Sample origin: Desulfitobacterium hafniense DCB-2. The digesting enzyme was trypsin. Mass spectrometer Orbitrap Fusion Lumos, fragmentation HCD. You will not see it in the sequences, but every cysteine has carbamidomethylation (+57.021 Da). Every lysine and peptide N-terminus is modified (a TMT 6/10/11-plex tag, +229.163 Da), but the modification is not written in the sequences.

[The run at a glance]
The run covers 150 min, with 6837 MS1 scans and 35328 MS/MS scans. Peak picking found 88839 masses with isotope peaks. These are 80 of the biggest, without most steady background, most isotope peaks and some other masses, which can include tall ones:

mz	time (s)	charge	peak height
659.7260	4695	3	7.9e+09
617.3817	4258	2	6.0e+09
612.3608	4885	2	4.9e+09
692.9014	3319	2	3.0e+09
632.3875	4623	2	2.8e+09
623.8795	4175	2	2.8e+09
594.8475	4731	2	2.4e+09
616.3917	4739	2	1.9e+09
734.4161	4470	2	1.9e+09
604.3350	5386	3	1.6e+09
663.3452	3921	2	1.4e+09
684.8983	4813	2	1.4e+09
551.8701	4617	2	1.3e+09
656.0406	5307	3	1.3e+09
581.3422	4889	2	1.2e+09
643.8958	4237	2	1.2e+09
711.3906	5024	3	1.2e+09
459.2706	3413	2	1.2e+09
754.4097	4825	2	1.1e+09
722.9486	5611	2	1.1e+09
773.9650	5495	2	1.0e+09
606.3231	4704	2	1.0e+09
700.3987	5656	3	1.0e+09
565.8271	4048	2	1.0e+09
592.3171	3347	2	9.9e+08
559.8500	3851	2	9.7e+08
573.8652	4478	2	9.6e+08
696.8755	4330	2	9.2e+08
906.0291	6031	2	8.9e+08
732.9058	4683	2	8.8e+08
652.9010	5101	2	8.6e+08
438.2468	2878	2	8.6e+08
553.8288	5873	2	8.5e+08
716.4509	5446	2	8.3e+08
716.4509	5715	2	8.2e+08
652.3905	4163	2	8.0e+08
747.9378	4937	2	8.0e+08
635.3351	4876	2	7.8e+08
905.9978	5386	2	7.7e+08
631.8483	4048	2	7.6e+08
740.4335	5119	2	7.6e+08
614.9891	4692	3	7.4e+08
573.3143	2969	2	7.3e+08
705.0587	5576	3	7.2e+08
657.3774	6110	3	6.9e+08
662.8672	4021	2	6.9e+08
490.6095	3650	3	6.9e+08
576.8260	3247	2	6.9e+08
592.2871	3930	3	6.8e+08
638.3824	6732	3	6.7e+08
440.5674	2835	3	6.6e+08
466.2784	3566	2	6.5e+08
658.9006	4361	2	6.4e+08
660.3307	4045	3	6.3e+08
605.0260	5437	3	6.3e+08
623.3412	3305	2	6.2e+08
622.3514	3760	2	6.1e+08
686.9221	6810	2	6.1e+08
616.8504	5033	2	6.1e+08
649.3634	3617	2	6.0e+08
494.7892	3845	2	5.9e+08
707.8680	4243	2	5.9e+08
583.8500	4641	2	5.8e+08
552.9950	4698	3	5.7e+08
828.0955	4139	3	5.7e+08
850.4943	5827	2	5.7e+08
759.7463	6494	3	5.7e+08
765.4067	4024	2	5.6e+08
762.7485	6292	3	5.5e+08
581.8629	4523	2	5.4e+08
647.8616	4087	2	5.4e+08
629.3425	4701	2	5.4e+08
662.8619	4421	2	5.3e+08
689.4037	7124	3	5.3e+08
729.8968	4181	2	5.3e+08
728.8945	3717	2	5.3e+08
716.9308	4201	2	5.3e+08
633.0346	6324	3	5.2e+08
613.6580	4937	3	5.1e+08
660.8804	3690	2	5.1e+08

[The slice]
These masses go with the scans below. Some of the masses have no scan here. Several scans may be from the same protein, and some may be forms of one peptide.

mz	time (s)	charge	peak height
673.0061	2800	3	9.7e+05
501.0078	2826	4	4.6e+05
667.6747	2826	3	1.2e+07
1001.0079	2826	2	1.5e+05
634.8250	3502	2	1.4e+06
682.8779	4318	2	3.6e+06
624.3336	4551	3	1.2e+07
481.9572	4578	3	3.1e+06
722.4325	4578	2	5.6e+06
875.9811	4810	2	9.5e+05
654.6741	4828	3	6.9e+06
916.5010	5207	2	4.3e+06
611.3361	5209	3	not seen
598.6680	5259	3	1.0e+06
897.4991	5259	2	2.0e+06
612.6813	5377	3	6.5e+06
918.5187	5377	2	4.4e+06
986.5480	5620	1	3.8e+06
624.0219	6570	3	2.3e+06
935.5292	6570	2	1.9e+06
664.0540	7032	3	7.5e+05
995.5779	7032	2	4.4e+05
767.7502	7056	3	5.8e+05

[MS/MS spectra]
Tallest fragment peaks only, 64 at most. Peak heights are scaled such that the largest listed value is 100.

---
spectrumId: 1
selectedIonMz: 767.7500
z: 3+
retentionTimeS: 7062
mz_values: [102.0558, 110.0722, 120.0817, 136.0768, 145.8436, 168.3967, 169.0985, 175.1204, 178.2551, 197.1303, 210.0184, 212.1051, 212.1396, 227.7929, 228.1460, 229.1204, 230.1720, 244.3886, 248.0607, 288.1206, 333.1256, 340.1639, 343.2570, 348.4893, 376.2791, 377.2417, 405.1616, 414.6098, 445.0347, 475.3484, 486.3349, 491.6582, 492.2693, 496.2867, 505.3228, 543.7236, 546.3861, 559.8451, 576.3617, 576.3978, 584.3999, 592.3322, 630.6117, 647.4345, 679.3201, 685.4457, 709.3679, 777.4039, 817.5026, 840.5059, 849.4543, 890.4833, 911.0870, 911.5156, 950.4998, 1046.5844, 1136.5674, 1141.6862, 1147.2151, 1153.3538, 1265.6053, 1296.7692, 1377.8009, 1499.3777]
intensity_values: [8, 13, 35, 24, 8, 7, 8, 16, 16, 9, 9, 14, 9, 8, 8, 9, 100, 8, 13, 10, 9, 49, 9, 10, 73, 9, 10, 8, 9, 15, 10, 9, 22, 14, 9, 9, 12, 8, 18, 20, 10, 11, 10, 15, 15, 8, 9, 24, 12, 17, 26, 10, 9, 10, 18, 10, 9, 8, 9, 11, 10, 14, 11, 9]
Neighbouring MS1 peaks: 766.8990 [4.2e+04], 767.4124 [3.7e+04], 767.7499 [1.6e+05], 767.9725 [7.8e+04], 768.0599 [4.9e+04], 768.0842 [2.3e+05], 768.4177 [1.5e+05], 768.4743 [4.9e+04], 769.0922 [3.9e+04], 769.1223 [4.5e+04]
Identified fragments:
- imm(E), 102.0558
- imm(F), 120.0817
- tag ion, 230.1720
- int TGE, 288.1206
- y(1), 376.2791
- y(2), 475.3484
- y(3), 576.3978
- b(3), 592.3322
- y(4), 647.4345
- b(5), 849.4543
- b(6), 950.4998
- b(8), 1136.5674
- b(9), 1265.6053
Matches:
* QFSWATGEEEFLATVK (0.98)

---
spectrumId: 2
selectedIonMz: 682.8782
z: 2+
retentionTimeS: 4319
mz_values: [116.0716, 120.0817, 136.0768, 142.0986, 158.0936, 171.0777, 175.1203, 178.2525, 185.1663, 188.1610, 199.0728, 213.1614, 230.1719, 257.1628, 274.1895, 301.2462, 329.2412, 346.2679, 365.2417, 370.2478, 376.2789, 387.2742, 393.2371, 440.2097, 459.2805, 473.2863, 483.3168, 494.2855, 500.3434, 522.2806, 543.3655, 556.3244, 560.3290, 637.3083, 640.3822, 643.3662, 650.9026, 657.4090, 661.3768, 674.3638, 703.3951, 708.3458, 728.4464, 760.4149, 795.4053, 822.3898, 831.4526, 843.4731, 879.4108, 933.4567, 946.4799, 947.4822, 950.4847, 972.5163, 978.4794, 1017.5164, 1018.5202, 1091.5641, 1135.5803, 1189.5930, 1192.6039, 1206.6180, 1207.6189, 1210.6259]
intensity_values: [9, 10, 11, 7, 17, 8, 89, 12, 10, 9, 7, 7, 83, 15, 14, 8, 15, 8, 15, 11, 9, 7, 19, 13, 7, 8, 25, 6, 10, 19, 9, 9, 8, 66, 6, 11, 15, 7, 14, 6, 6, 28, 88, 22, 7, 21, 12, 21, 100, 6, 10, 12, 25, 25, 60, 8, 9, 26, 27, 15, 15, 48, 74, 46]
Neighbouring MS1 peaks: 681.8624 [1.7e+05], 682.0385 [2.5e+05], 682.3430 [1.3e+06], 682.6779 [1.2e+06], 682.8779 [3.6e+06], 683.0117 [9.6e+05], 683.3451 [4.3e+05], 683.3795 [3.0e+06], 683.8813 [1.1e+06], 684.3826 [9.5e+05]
Identified fragments:
- imm(Y), 136.0768
- y(1)-NH3, 158.0936
- y(1), 175.1203
- int VL-CO, 185.1663
- int VL, 213.1614
- tag ion, 230.1719
- y(2)-NH3, 257.1628
- y(2), 274.1895
- a(1), 365.2417
- y(3)-NH3, 370.2478
- y(3), 387.2742
- b(1), 393.2371
- a(2), 494.2855
- b(2), 522.2806
- y(5), 543.3655
- b(3), 637.3083
- y(6)-NH3, 640.3822
- y(6), 657.4090
- precursor-NH3²⁺, 674.3638
- b(4), 708.3458
- y(7), 728.4464
- b(5), 822.3898
- y(8), 843.4731
- b(6), 879.4108
- a(7), 950.4847
- y(9), 972.5163
- b(7), 978.4794
- b(8), 1091.5641
Matches:
* YEDANGVLVR (0.99)

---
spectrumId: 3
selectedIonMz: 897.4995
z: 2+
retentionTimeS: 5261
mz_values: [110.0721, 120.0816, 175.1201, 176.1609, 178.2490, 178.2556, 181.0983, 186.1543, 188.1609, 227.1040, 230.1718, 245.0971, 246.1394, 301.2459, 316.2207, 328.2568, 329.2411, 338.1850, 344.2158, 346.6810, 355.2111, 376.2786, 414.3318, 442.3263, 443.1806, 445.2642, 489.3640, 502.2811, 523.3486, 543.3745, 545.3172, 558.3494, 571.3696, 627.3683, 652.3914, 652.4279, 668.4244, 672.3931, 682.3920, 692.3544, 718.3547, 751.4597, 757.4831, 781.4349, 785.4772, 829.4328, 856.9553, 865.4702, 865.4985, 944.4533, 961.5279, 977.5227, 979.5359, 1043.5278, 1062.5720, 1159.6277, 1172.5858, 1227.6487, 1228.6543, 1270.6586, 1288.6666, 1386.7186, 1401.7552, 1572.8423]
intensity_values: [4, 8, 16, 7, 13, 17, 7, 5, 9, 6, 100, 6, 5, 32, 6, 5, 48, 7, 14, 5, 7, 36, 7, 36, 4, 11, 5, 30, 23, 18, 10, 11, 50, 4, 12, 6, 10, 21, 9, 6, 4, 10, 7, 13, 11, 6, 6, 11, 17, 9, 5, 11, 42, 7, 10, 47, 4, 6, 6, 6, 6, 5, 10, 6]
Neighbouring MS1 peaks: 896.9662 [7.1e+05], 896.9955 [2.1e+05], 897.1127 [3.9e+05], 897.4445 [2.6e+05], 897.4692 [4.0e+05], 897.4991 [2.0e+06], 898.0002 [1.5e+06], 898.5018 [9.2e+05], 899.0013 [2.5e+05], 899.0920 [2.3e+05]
Identified fragments:
- imm(F), 120.0816
- tag ion, 230.1718
- a(1), 301.2459
- b(1), 329.2411
- y(1), 376.2786
- a(2), 414.3318
- b(2), 442.3263
- y(2), 523.3486
- a(3), 543.3745
- b(3), 571.3696
- y(3), 652.3914
- b(4), 668.4244
- b(5)-CH4SO, 751.4597
- y(4), 781.4349
- precursor-CH4SO²⁺, 865.4985
- y(6)-H2O, 961.5279
- y(6), 979.5359
- y(7)-CH4SO, 1062.5720
- y(8)-CH4SO, 1159.6277
- y(9)-CH4SO, 1288.6666
- y(10)-CH4SO, 1401.7552
Matches:
* VLEPM(ox)PTEEFK (0.99)

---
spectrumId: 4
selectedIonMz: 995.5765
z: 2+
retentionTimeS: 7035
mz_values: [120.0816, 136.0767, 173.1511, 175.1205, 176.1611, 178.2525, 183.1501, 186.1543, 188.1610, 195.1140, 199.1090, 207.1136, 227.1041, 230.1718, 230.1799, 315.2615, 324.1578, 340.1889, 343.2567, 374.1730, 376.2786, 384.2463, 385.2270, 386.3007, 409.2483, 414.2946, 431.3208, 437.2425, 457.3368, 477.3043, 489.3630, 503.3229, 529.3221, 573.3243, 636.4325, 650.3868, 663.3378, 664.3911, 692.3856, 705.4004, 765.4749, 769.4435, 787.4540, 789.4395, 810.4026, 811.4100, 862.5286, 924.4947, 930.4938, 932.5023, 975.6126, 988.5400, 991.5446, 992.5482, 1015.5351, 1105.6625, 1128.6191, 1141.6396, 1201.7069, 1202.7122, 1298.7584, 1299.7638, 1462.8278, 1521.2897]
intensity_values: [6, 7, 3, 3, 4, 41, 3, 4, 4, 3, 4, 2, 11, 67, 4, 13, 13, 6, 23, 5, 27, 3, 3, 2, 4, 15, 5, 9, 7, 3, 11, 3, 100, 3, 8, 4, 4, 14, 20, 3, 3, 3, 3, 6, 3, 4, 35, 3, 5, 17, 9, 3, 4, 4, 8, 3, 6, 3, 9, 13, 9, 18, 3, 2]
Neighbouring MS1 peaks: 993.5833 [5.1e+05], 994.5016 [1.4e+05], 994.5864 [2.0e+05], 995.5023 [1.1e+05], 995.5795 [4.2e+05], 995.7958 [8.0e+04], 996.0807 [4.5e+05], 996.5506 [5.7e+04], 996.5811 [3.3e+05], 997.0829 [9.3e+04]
Identified fragments:
- imm(F), 120.0816
- imm(Y), 136.0767
- int PP, 195.1140
- int PE-CO, 199.1090
- int PE, 227.1041
- tag ion, 230.1718
- a(1), 315.2615
- int PPE, 324.1578
- int PEL, 340.1889
- b(1), 343.2567
- int PEF, 374.1730
- y(1), 376.2786
- a(2), 386.3007
- b(2), 414.2946
- int PPEL, 437.2425
- y(2), 489.3630
- b(3), 529.3221
- y(3), 636.4325
- int PPELPE, 663.3378
- a(4), 664.3911
- b(4), 692.3856
- y(4), 765.4749
- b(5), 789.4395
- y(5), 862.5286
- y(6), 975.6126
- b(7), 1015.5351
- b(8), 1128.6191
- y(8), 1201.7069
- y(9), 1298.7584
Matches:
* LADYPPELPEFLK (0.99)

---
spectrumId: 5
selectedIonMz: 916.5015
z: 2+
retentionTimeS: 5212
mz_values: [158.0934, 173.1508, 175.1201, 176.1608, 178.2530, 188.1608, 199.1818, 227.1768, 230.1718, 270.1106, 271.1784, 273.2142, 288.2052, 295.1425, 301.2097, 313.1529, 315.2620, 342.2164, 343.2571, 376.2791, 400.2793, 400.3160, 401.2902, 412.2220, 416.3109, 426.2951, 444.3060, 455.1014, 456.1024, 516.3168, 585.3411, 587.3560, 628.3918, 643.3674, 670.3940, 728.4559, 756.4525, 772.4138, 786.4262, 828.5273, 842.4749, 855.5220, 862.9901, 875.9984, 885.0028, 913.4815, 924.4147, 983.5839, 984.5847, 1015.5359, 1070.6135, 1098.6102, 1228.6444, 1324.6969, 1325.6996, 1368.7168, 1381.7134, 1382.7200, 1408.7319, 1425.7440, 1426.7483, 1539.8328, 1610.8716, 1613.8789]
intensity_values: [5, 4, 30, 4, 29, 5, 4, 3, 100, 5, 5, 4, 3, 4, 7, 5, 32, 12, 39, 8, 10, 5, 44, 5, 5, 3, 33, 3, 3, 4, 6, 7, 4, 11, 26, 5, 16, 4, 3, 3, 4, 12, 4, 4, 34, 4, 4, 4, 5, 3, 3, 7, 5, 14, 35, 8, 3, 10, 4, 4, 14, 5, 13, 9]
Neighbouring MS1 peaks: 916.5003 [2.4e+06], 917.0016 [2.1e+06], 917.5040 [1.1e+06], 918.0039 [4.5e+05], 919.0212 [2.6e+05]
Identified fragments:
- y(1)-NH3, 158.0934
- y(1), 175.1201
- tag ion, 230.1718
- y(2)-NH3, 271.1784
- y(2), 288.2052
- int PSQ-H2O, 295.1425
- int PSQ, 313.1529
- a(1), 315.2620
- b(1), 343.2571
- y(3), 401.2902
- int PSQV, 412.2220
- a(2), 416.3109
- b(2)-H2O, 426.2951
- b(2), 444.3060
- y(4), 516.3168
- y(5), 587.3560
- b(4), 628.3918
- y(6)-CH4SO, 670.3940
- a(5), 728.4559
- b(5), 756.4525
- b(6), 855.5220
- y(8)-CH4SO, 913.4815
- b(7), 983.5839
- b(7) 13C, 984.5847
- a(8), 1070.6135
- b(8), 1098.6102
- y(12)-CH4SO, 1324.6969
- y(13)-CH4SO, 1425.7440
Matches:
* ITPSQVQDM(ox)ADLIR (0.99)

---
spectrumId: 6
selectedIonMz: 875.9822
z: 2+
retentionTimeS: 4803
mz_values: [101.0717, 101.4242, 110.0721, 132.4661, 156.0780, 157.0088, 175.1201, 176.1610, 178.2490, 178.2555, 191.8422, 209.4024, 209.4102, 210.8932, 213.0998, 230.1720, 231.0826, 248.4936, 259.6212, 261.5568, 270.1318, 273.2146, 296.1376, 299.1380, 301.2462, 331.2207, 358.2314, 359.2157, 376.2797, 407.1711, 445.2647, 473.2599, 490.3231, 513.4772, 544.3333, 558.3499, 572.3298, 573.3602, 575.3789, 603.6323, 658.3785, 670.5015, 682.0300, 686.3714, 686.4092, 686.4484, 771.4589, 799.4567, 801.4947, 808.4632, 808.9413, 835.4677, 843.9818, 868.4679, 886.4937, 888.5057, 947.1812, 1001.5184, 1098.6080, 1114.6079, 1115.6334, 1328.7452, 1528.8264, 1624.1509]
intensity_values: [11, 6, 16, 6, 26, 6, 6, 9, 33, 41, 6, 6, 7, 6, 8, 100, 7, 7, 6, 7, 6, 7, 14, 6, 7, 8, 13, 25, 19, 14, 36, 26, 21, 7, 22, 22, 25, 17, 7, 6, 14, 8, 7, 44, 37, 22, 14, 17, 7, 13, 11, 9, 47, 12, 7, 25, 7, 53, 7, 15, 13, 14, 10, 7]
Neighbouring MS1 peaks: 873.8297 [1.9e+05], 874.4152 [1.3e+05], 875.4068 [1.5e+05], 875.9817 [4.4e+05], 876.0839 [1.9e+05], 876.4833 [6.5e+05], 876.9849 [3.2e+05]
Identified fragments:
- tag ion, 230.1720
- a(1), 331.2207
- b(1), 359.2157
- y(1), 376.2797
- a(2), 445.2647
- b(2), 473.2599
- y(2), 490.3231
- a(3), 544.3333
- b(3), 572.3298
- y(3)-CH4SO, 573.3602
- a(4), 658.3785
- b(4), 686.3714
- y(4)-CH4SO, 686.4484
- a(5), 771.4589
- b(5), 799.4567
- precursor-CH4SO²⁺, 843.9818
- b(6), 886.4937
- y(6)-CH4SO, 888.5057
- b(7), 1001.5184
- b(8), 1114.6079
- y(8)-CH4SO, 1115.6334
- y(10)-CH4SO, 1328.7452
Matches:
* ENVNISDLM(ox)NK (0.99)

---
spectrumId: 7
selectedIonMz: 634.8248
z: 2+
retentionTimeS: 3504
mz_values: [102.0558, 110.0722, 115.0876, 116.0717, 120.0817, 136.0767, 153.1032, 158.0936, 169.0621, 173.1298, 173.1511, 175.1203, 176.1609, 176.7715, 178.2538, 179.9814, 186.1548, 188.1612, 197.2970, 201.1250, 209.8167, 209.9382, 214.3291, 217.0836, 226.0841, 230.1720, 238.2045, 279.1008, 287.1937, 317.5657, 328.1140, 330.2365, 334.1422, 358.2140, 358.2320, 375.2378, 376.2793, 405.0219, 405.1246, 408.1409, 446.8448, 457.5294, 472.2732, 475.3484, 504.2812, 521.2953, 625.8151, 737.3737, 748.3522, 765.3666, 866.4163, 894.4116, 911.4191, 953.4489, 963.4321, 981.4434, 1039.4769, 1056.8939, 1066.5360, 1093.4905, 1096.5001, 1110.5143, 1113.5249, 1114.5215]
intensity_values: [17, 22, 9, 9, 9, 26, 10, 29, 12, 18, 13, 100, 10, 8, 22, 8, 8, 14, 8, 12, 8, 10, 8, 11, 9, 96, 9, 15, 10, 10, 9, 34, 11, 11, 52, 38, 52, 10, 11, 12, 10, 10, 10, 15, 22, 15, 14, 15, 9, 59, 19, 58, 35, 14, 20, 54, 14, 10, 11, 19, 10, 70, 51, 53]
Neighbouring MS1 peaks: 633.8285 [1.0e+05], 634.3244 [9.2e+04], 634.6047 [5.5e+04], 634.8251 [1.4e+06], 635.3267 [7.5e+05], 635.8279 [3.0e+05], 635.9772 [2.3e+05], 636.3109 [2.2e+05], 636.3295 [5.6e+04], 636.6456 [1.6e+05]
Identified fragments:
- imm(E), 102.0558
- imm(Y), 136.0767
- y(1)-NH3, 158.0936
- int SL-CO, 173.1298
- y(1), 175.1203
- int SL, 201.1250
- int ES, 217.0836
- tag ion, 230.1720
- int YD, 279.1008
- a(1), 330.2365
- y(3)-NH3, 358.2140
- b(1), 358.2320
- y(3), 375.2378
- int YDE, 408.1409
- y(4), 504.2812
- b(2), 521.2953
- precursor-H2O²⁺, 625.8151
- a(4), 737.3737
- y(6), 748.3522
- b(4), 765.3666
- a(5), 866.4163
- b(5), 894.4116
- y(7), 911.4191
- a(6), 953.4489
- b(6)-H2O, 963.4321
- b(6), 981.4434
Matches:
* QYDEESLR (0.99)

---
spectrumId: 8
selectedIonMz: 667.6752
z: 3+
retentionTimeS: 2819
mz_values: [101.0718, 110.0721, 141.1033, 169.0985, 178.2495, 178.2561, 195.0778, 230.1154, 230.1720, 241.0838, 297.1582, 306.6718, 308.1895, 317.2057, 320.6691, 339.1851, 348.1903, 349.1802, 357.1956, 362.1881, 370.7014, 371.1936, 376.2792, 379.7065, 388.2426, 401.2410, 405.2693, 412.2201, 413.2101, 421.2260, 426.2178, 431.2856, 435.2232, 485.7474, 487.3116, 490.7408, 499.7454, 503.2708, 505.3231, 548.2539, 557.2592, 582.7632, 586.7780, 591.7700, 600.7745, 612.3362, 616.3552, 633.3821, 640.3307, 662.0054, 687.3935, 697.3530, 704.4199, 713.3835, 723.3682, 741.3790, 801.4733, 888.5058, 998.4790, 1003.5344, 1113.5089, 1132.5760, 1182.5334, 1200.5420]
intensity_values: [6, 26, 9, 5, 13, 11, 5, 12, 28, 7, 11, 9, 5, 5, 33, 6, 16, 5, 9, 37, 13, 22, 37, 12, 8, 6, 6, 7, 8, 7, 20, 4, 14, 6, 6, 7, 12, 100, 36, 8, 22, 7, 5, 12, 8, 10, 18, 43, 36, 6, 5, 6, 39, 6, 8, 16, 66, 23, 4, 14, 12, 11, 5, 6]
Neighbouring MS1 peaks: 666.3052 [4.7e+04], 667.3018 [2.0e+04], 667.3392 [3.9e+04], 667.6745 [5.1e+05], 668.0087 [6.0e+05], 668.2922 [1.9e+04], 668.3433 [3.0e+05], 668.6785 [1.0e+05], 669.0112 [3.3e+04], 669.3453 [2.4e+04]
Identified fragments:
- imm(Q), 101.0718
- imm(H), 110.0721
- int PA-CO, 141.1033
- int PA, 169.0985
- int TQ, 230.1154
- tag ion, 230.1720
- int PAQ, 297.1582
- y(3)-H2O²⁺, 308.1895
- b(1), 317.2057
- b(4)²⁺, 320.6691
- b(5)-H2O²⁺, 362.1881
- b(5)²⁺, 371.1936
- y(1), 376.2792
- b(2), 388.2426
- y(5)²⁺, 401.2410
- b(6)-H2O²⁺, 426.2178
- b(6)²⁺, 435.2232
- y(2)-H2O, 487.3116
- b(7)-H2O²⁺, 490.7408
- b(7)²⁺, 499.7454
- b(3), 503.2708
- y(2), 505.3231
- b(8)-H2O²⁺, 548.2539
- b(8)²⁺, 557.2592
- b(9)-H2O²⁺, 591.7700
- b(9)²⁺, 600.7745
- a(4), 612.3362
- y(3)-NH3, 616.3552
- y(3), 633.3821
- b(4), 640.3307
- precursor-NH3³⁺, 662.0054
- y(4)-NH3, 687.3935
- y(4), 704.4199
- a(5), 713.3835
- b(5)-H2O, 723.3682
- b(5), 741.3790
- y(5), 801.4733
- y(6), 888.5058
- b(7), 998.4790
- y(7), 1003.5344
- b(8), 1113.5089
- y(8), 1132.5760
- b(9)-H2O, 1182.5334
- b(9), 1200.5420
Matches:
* SADHTQEDSPAQEK (0.99)

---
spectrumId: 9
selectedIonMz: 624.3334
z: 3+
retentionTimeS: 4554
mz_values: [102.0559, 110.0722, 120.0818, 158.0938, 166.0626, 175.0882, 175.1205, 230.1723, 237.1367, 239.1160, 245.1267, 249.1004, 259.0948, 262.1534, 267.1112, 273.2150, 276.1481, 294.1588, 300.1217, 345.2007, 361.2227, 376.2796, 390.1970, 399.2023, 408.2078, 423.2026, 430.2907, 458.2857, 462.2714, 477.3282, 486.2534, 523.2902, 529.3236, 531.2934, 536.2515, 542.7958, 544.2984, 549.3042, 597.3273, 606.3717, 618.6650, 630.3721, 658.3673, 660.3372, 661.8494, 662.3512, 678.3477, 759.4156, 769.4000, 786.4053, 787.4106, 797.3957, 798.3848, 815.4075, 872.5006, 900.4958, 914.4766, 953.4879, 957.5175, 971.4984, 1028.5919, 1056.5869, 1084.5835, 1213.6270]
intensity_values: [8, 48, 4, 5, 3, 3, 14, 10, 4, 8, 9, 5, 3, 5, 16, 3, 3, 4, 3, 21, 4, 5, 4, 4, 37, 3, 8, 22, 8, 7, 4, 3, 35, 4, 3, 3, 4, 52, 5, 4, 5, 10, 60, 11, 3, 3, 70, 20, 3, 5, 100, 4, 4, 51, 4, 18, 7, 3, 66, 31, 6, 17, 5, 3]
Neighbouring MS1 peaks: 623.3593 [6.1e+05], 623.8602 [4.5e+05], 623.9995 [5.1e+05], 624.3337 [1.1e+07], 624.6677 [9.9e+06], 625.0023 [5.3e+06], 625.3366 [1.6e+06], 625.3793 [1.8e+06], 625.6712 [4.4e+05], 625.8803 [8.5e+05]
Identified fragments:
- imm(E), 102.0559
- imm(H), 110.0722
- y(1)-NH3, 158.0938
- y(1), 175.1205
- tag ion, 230.1723
- int VH, 237.1367
- int HE-CO, 239.1160
- y(2)-NH3, 245.1267
- int HE-H2O, 249.1004
- int EE, 259.0948
- y(2), 262.1534
- int HE, 267.1112
- int GVH, 294.1588
- b(1), 345.2007
- y(3), 361.2227
- y(7)-H2O²⁺, 399.2023
- y(7)²⁺, 408.2078
- int GVHE, 423.2026
- a(2), 430.2907
- b(2), 458.2857
- y(4), 462.2714
- y(9)²⁺, 486.2534
- b(3), 529.3236
- y(5)-H2O, 531.2934
- y(10)²⁺, 542.7958
- y(5), 549.3042
- b(9)²⁺, 597.3273
- precursor-NH3³⁺, 618.6650
- a(4), 630.3721
- b(4), 658.3673
- y(6)-H2O, 660.3372
- b(10)²⁺, 661.8494
- b(10)²⁺ 13C, 662.3512
- y(6), 678.3477
- a(5), 759.4156
- b(5)-H2O, 769.4000
- b(5), 787.4106
- y(7)-H2O, 797.3957
- y(7)-NH3, 798.3848
- y(7), 815.4075
- a(6), 872.5006
- b(6), 900.4958
- y(8), 914.4766
- y(9)-H2O, 953.4879
- b(7), 957.5175
- y(9), 971.4984
- a(8), 1028.5919
- b(8), 1056.5869
- y(10), 1084.5835
- y(11), 1213.6270
Matches:
* DIAEEIGVHESTVSR (0.99)

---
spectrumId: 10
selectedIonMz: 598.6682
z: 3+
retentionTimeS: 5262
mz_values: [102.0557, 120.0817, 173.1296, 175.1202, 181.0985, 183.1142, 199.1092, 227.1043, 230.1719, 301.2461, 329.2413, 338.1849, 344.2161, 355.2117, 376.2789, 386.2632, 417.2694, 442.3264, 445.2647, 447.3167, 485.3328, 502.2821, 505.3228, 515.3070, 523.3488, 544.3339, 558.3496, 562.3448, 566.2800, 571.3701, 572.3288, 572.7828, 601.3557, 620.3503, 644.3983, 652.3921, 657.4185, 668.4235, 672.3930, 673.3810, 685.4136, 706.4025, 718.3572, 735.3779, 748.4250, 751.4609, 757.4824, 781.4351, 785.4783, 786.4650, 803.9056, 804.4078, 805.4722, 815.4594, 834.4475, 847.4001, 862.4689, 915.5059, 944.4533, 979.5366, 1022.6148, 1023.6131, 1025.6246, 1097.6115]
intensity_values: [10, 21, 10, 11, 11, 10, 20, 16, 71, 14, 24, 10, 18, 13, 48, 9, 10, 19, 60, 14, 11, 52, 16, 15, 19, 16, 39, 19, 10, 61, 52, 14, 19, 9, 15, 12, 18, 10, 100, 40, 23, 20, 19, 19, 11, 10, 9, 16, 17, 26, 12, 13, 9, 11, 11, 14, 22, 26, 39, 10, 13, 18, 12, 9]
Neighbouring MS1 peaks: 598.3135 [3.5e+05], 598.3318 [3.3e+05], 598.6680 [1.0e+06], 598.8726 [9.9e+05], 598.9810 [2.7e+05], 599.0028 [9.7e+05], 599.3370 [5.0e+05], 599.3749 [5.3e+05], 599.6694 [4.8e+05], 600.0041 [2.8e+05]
The same neutral mass as scan 3, in a different charge state and at about the same time. Recurring here: scan 3's b(2), b(3), b(4), y(1), y(2), y(3), y(4) and y(6).
Identified fragments:
- imm(E), 102.0557
- imm(F), 120.0817
- tag ion, 230.1719
- a(1), 301.2461
- b(1), 329.2413
- y(1), 376.2789
- b(2), 442.3264
- y(2), 523.3488
- b(3), 571.3701
- y(3), 652.3921
- b(4), 668.4235
- b(5)-CH4SO, 751.4609
- y(4), 781.4351
- b(5), 815.4594
- y(6), 979.5366
Matches:
* VLEPM(ox)PTEEFK (0.99)

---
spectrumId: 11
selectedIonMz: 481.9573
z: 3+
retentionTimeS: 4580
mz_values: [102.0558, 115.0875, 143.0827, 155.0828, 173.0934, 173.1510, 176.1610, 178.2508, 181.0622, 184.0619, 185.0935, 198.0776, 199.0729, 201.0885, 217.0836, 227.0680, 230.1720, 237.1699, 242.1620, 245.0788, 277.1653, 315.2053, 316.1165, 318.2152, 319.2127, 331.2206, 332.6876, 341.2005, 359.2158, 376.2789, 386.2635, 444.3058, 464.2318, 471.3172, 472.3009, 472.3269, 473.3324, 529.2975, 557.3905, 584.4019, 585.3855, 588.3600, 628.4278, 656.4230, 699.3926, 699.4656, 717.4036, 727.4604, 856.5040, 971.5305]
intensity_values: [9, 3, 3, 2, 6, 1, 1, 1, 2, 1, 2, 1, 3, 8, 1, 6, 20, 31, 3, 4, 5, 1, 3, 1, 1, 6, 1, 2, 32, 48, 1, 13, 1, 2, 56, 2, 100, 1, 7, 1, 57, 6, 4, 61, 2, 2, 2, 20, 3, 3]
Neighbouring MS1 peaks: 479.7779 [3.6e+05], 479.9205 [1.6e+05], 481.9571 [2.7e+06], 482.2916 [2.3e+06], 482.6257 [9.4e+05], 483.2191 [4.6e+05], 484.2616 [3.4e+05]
Identified fragments:
- imm(E), 102.0558
- int AA-CO, 115.0875
- int AA, 143.0827
- int AE-CO, 173.0934
- int AE, 201.0885
- int ED-CO, 217.0836
- int ED-H2O, 227.0680
- tag ion, 230.1720
- y(2)²⁺, 237.1699
- int ED, 245.0788
- int AED, 316.1165
- a(1), 331.2206
- b(1), 359.2158
- y(1), 376.2789
- a(2), 444.3058
- b(2), 472.3009
- y(2), 473.3324
- a(3), 557.3905
- b(3), 585.3855
- y(3), 588.3600
- a(4), 628.4278
- b(4), 656.4230
- y(4)-H2O, 699.3926
- a(5), 699.4656
- y(4), 717.4036
- b(5), 727.4604
- b(6), 856.5040
- b(7), 971.5305
Matches:
* EIIAAEDPK (0.99)

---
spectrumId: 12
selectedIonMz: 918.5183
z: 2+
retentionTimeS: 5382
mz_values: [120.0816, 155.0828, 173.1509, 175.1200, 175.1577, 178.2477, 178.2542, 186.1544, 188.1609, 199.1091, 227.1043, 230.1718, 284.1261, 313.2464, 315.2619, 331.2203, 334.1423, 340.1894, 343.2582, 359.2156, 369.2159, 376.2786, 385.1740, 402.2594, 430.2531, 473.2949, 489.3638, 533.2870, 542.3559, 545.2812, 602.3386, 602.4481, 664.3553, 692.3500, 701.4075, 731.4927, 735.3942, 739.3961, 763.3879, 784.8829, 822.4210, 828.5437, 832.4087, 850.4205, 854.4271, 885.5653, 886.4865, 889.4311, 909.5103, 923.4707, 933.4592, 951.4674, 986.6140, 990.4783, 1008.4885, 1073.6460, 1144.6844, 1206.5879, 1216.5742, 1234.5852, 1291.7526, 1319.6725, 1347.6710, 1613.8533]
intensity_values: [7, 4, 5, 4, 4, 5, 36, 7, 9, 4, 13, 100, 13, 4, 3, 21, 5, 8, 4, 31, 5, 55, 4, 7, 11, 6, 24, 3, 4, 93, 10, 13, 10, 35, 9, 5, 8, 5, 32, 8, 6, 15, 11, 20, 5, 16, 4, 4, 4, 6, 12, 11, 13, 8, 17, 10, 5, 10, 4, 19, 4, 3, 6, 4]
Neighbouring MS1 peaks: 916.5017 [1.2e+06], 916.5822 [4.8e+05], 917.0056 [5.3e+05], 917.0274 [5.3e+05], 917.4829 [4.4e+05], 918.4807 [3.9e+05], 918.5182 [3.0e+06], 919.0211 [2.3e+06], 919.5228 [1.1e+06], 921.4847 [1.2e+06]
Identified fragments:
- imm(F), 120.0816
- int GP, 155.0828
- int PE-CO, 199.1091
- int PE, 227.1043
- tag ion, 230.1718
- int GPE, 284.1261
- a(1), 331.2203
- int ADF, 334.1423
- int PEI, 340.1894
- b(1), 359.2156
- y(1), 376.2786
- int TGPE, 385.1740
- a(2), 402.2594
- b(2), 430.2531
- y(2), 489.3638
- b(3), 545.2812
- y(3), 602.4481
- a(4), 664.3553
- b(4), 692.3500
- y(4), 731.4927
- a(5), 735.3942
- b(5), 763.3879
- a(6), 822.4210
- y(5), 828.5437
- b(6)-H2O, 832.4087
- b(6), 850.4205
- y(6), 885.5653
- precursor-H2O²⁺, 909.5103
- a(7), 923.4707
- b(7)-H2O, 933.4592
- b(7), 951.4674
- y(7), 986.6140
- b(8)-H2O, 990.4783
- b(8), 1008.4885
- y(8), 1073.6460
- y(9), 1144.6844
- a(10), 1206.5879
- b(10)-H2O, 1216.5742
- b(10), 1234.5852
- y(10), 1291.7526
- a(11), 1319.6725
- b(11), 1347.6710
Matches:
* EADFASTGPEIIK (0.99)

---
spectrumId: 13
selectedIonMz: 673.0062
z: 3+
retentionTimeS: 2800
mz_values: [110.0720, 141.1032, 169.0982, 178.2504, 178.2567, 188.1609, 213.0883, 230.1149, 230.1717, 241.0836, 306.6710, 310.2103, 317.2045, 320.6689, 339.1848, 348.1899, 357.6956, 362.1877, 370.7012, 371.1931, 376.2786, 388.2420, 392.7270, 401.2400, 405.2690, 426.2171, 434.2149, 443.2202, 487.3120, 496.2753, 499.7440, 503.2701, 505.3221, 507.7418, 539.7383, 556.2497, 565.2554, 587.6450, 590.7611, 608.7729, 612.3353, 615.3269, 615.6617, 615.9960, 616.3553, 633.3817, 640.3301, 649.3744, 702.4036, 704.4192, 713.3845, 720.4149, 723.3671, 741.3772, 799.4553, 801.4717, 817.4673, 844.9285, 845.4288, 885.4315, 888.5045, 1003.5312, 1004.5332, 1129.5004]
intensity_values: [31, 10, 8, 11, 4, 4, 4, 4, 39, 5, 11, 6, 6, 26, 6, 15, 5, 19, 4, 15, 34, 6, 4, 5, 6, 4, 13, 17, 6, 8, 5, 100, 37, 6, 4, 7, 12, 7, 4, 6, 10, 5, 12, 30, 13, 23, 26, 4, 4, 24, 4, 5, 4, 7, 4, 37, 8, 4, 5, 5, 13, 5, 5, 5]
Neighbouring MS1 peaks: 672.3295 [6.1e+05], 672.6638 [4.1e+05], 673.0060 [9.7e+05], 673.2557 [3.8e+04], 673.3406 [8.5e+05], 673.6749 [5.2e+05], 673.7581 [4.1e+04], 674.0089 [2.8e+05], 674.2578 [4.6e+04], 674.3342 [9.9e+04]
Identified fragments: none
Matches: no reliable match

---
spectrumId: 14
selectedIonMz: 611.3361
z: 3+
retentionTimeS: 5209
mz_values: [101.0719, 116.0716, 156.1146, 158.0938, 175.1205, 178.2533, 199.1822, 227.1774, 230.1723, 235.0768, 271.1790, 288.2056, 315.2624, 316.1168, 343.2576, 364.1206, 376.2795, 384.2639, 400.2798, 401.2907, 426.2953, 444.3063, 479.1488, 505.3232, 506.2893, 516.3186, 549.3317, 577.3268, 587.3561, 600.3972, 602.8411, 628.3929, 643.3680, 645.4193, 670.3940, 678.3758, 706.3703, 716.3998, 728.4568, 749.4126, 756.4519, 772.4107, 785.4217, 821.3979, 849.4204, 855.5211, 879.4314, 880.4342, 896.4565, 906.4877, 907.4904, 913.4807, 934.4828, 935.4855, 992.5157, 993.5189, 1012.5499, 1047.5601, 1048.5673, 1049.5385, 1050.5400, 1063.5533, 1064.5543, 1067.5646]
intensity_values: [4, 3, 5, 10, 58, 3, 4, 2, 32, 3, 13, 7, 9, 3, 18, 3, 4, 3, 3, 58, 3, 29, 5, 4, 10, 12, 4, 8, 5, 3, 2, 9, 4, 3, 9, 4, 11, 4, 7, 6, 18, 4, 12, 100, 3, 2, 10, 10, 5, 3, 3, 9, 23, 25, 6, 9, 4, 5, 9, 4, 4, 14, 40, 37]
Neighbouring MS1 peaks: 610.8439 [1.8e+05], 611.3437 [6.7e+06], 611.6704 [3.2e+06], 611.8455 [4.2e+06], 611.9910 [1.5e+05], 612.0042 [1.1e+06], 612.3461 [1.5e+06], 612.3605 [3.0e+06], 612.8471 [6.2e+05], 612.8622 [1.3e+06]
The same neutral mass as scan 5, in a different charge state and at about the same time. Shared peaks include that scan's b(4), b(5), b(6), y(1), y(2), y(3), y(4) and y(5).
Identified fragments:
- imm(Q), 101.0719
- y(1)-NH3, 158.0938
- y(1), 175.1205
- tag ion, 230.1723
- y(2)-NH3, 271.1790
- y(2), 288.2056
- a(1), 315.2624
- b(1), 343.2576
- y(3)-NH3, 384.2639
- y(3), 401.2907
- b(2)-H2O, 426.2953
- b(2), 444.3063
- y(4), 516.3186
- y(5), 587.3561
- a(4), 600.3972
- b(4), 628.3929
- y(6)-CH4SO, 670.3940
- a(5), 728.4568
- b(5), 756.4519
- y(7)-CH4SO, 785.4217
- y(7), 849.4204
- b(6), 855.5211
- y(8)-CH4SO, 913.4807
- y(9)-CH4SO, 1012.5499
Matches:
* ITPSQVQDM(ox)ADLIR (0.99)

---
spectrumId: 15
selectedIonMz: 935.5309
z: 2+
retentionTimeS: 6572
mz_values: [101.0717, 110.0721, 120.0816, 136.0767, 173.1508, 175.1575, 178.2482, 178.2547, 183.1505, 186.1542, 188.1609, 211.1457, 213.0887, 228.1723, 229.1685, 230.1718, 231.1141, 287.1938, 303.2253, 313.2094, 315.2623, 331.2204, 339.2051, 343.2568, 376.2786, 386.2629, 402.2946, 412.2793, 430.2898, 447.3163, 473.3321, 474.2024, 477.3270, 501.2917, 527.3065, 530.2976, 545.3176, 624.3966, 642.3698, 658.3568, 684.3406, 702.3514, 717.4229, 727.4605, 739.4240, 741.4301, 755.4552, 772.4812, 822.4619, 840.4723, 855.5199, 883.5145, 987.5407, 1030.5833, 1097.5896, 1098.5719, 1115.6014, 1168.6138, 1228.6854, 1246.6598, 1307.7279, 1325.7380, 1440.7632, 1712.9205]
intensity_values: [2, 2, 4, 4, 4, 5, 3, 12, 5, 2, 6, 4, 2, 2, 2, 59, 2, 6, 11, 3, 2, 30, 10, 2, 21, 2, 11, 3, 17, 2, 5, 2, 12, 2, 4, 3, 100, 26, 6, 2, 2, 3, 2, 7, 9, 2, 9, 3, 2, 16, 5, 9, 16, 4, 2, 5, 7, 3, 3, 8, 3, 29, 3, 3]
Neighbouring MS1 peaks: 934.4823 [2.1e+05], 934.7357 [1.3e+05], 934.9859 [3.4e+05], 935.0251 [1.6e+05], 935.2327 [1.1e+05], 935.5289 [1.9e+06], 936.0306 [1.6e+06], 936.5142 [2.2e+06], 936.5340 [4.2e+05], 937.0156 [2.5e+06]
Identified fragments:
- imm(Q), 101.0717
- imm(F), 120.0816
- int PL-CO, 183.1505
- int PL, 211.1457
- int DP, 213.0887
- tag ion, 230.1718
- a(1), 303.2253
- b(1), 331.2204
- int PLQ, 339.2051
- y(1), 376.2786
- a(2), 402.2946
- b(2)-H2O, 412.2793
- b(2), 430.2898
- y(2), 477.3270
- b(3)-H2O, 527.3065
- b(3), 545.3176
- y(3), 624.3966
- b(4), 642.3698
- int PLQFTD, 702.3514
- a(5), 727.4605
- y(4), 739.4240
- b(5), 755.4552
- y(5)-H2O, 822.4619
- y(5), 840.4723
- a(6), 855.5199
- b(6), 883.5145
- y(6), 987.5407
- b(7), 1030.5833
- y(7)-H2O, 1097.5896
- y(7)-NH3, 1098.5719
- y(7), 1115.6014
- y(8), 1228.6854
- b(9), 1246.6598
- y(9)-H2O, 1307.7279
- y(9), 1325.7380
- y(10), 1440.7632
Matches:
* TVDPLQFTDFTK (0.99)

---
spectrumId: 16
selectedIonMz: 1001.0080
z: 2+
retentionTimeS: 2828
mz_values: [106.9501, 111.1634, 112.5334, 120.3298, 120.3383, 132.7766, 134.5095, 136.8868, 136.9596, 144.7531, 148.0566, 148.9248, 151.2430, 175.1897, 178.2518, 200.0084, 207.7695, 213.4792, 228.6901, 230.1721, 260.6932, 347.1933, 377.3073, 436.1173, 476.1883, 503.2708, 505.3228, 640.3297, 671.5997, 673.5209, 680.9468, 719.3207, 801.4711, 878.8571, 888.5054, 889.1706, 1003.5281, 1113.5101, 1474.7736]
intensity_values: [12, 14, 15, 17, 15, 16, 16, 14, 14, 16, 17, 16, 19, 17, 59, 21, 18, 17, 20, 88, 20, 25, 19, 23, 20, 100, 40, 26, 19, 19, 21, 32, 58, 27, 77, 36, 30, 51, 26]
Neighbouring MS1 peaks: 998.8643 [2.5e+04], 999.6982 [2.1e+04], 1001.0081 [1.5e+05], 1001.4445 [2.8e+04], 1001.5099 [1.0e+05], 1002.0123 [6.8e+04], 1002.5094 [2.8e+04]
Same neutral mass as scan 8, in a different charge state and at about the same time. Shared peaks include that scan's b(3), b(4), b(8), y(2), y(5), y(6) and y(7).
Identified fragments:
- tag ion, 230.1721
- b(3), 503.2708
- y(2), 505.3228
- b(4), 640.3297
- y(5), 801.4711
- y(6), 888.5054
- y(7), 1003.5281
- b(8), 1113.5101
Matches:
* SADHTQEDSPAQEK (0.90)

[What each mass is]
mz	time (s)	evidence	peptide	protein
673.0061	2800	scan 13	unassigned	-
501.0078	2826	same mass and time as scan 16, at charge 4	SADHTQEDSPAQEK	RNA polymerase, sigma 54 subunit, RpoN (B8FXW3)
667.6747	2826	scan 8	SADHTQEDSPAQEK	RNA polymerase, sigma 54 subunit, RpoN (B8FXW3)
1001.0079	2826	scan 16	SADHTQEDSPAQEK	RNA polymerase, sigma 54 subunit, RpoN (B8FXW3)
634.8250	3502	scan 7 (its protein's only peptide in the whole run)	QYDEESLR	Transcriptional regulator, MerR family (B8FXC9) (rests on one peptide)
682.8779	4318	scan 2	YEDANGVLVR	D-3-phosphoglycerate dehydrogenase (B8FWT1)
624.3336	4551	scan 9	DIAEEIGVHESTVSR	RNA polymerase, sigma 54 subunit, RpoN (B8FXW3)
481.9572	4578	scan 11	EIIAAEDPK	RNA polymerase, sigma 54 subunit, RpoN (B8FXW3)
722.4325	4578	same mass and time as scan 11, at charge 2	EIIAAEDPK	RNA polymerase, sigma 54 subunit, RpoN (B8FXW3)
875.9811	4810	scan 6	ENVNISDLM(ox)NK	D-3-phosphoglycerate dehydrogenase (B8FWT1)
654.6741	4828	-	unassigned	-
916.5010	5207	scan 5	ITPSQVQDM(ox)ADLIR	RNA polymerase, sigma 54 subunit, RpoN (B8FXW3)
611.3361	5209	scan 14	ITPSQVQDM(ox)ADLIR	RNA polymerase, sigma 54 subunit, RpoN (B8FXW3)
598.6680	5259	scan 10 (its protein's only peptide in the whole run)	VLEPM(ox)PTEEFK	Methyltransferase type 11 (B8FSI9) (rests on one peptide)
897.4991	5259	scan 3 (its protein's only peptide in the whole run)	VLEPM(ox)PTEEFK	Methyltransferase type 11 (B8FSI9) (rests on one peptide)
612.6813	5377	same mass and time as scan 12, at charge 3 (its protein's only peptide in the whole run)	EADFASTGPEIIK	protein-glutamate O-methyltransferase (B8FTW8) (rests on one peptide)
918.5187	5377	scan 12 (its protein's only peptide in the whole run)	EADFASTGPEIIK	protein-glutamate O-methyltransferase (B8FTW8) (rests on one peptide)
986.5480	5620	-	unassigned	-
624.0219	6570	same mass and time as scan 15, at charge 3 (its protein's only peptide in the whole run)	TVDPLQFTDFTK	Peptidase M23 (B8FVN8) (rests on one peptide)
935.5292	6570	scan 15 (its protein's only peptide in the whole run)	TVDPLQFTDFTK	Peptidase M23 (B8FVN8) (rests on one peptide)
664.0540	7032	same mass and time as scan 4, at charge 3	LADYPPELPEFLK	RNA polymerase, sigma 54 subunit, RpoN (B8FXW3)
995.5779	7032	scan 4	LADYPPELPEFLK	RNA polymerase, sigma 54 subunit, RpoN (B8FXW3)
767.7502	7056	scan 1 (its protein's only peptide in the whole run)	QFSWATGEEEFLATVK	YigZ family protein (B8G027) (rests on one peptide)

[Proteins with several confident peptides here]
- Scans 2 and 6: 2 peptides of D-3-phosphoglycerate dehydrogenase (Dhaf_4578, B8FWT1). These scans cover residues 28-37 and 340-350 of its 387 residues.
- Scans 4, 5, 8, 9, 11, 14 and 16: 5 peptides of RNA polymerase, sigma 54 subunit, RpoN (Dhaf_4719, B8FXW3). These scans cover residues 59-72, 202-214, 233-246, 362-376 and 417-425 of its 467 residues.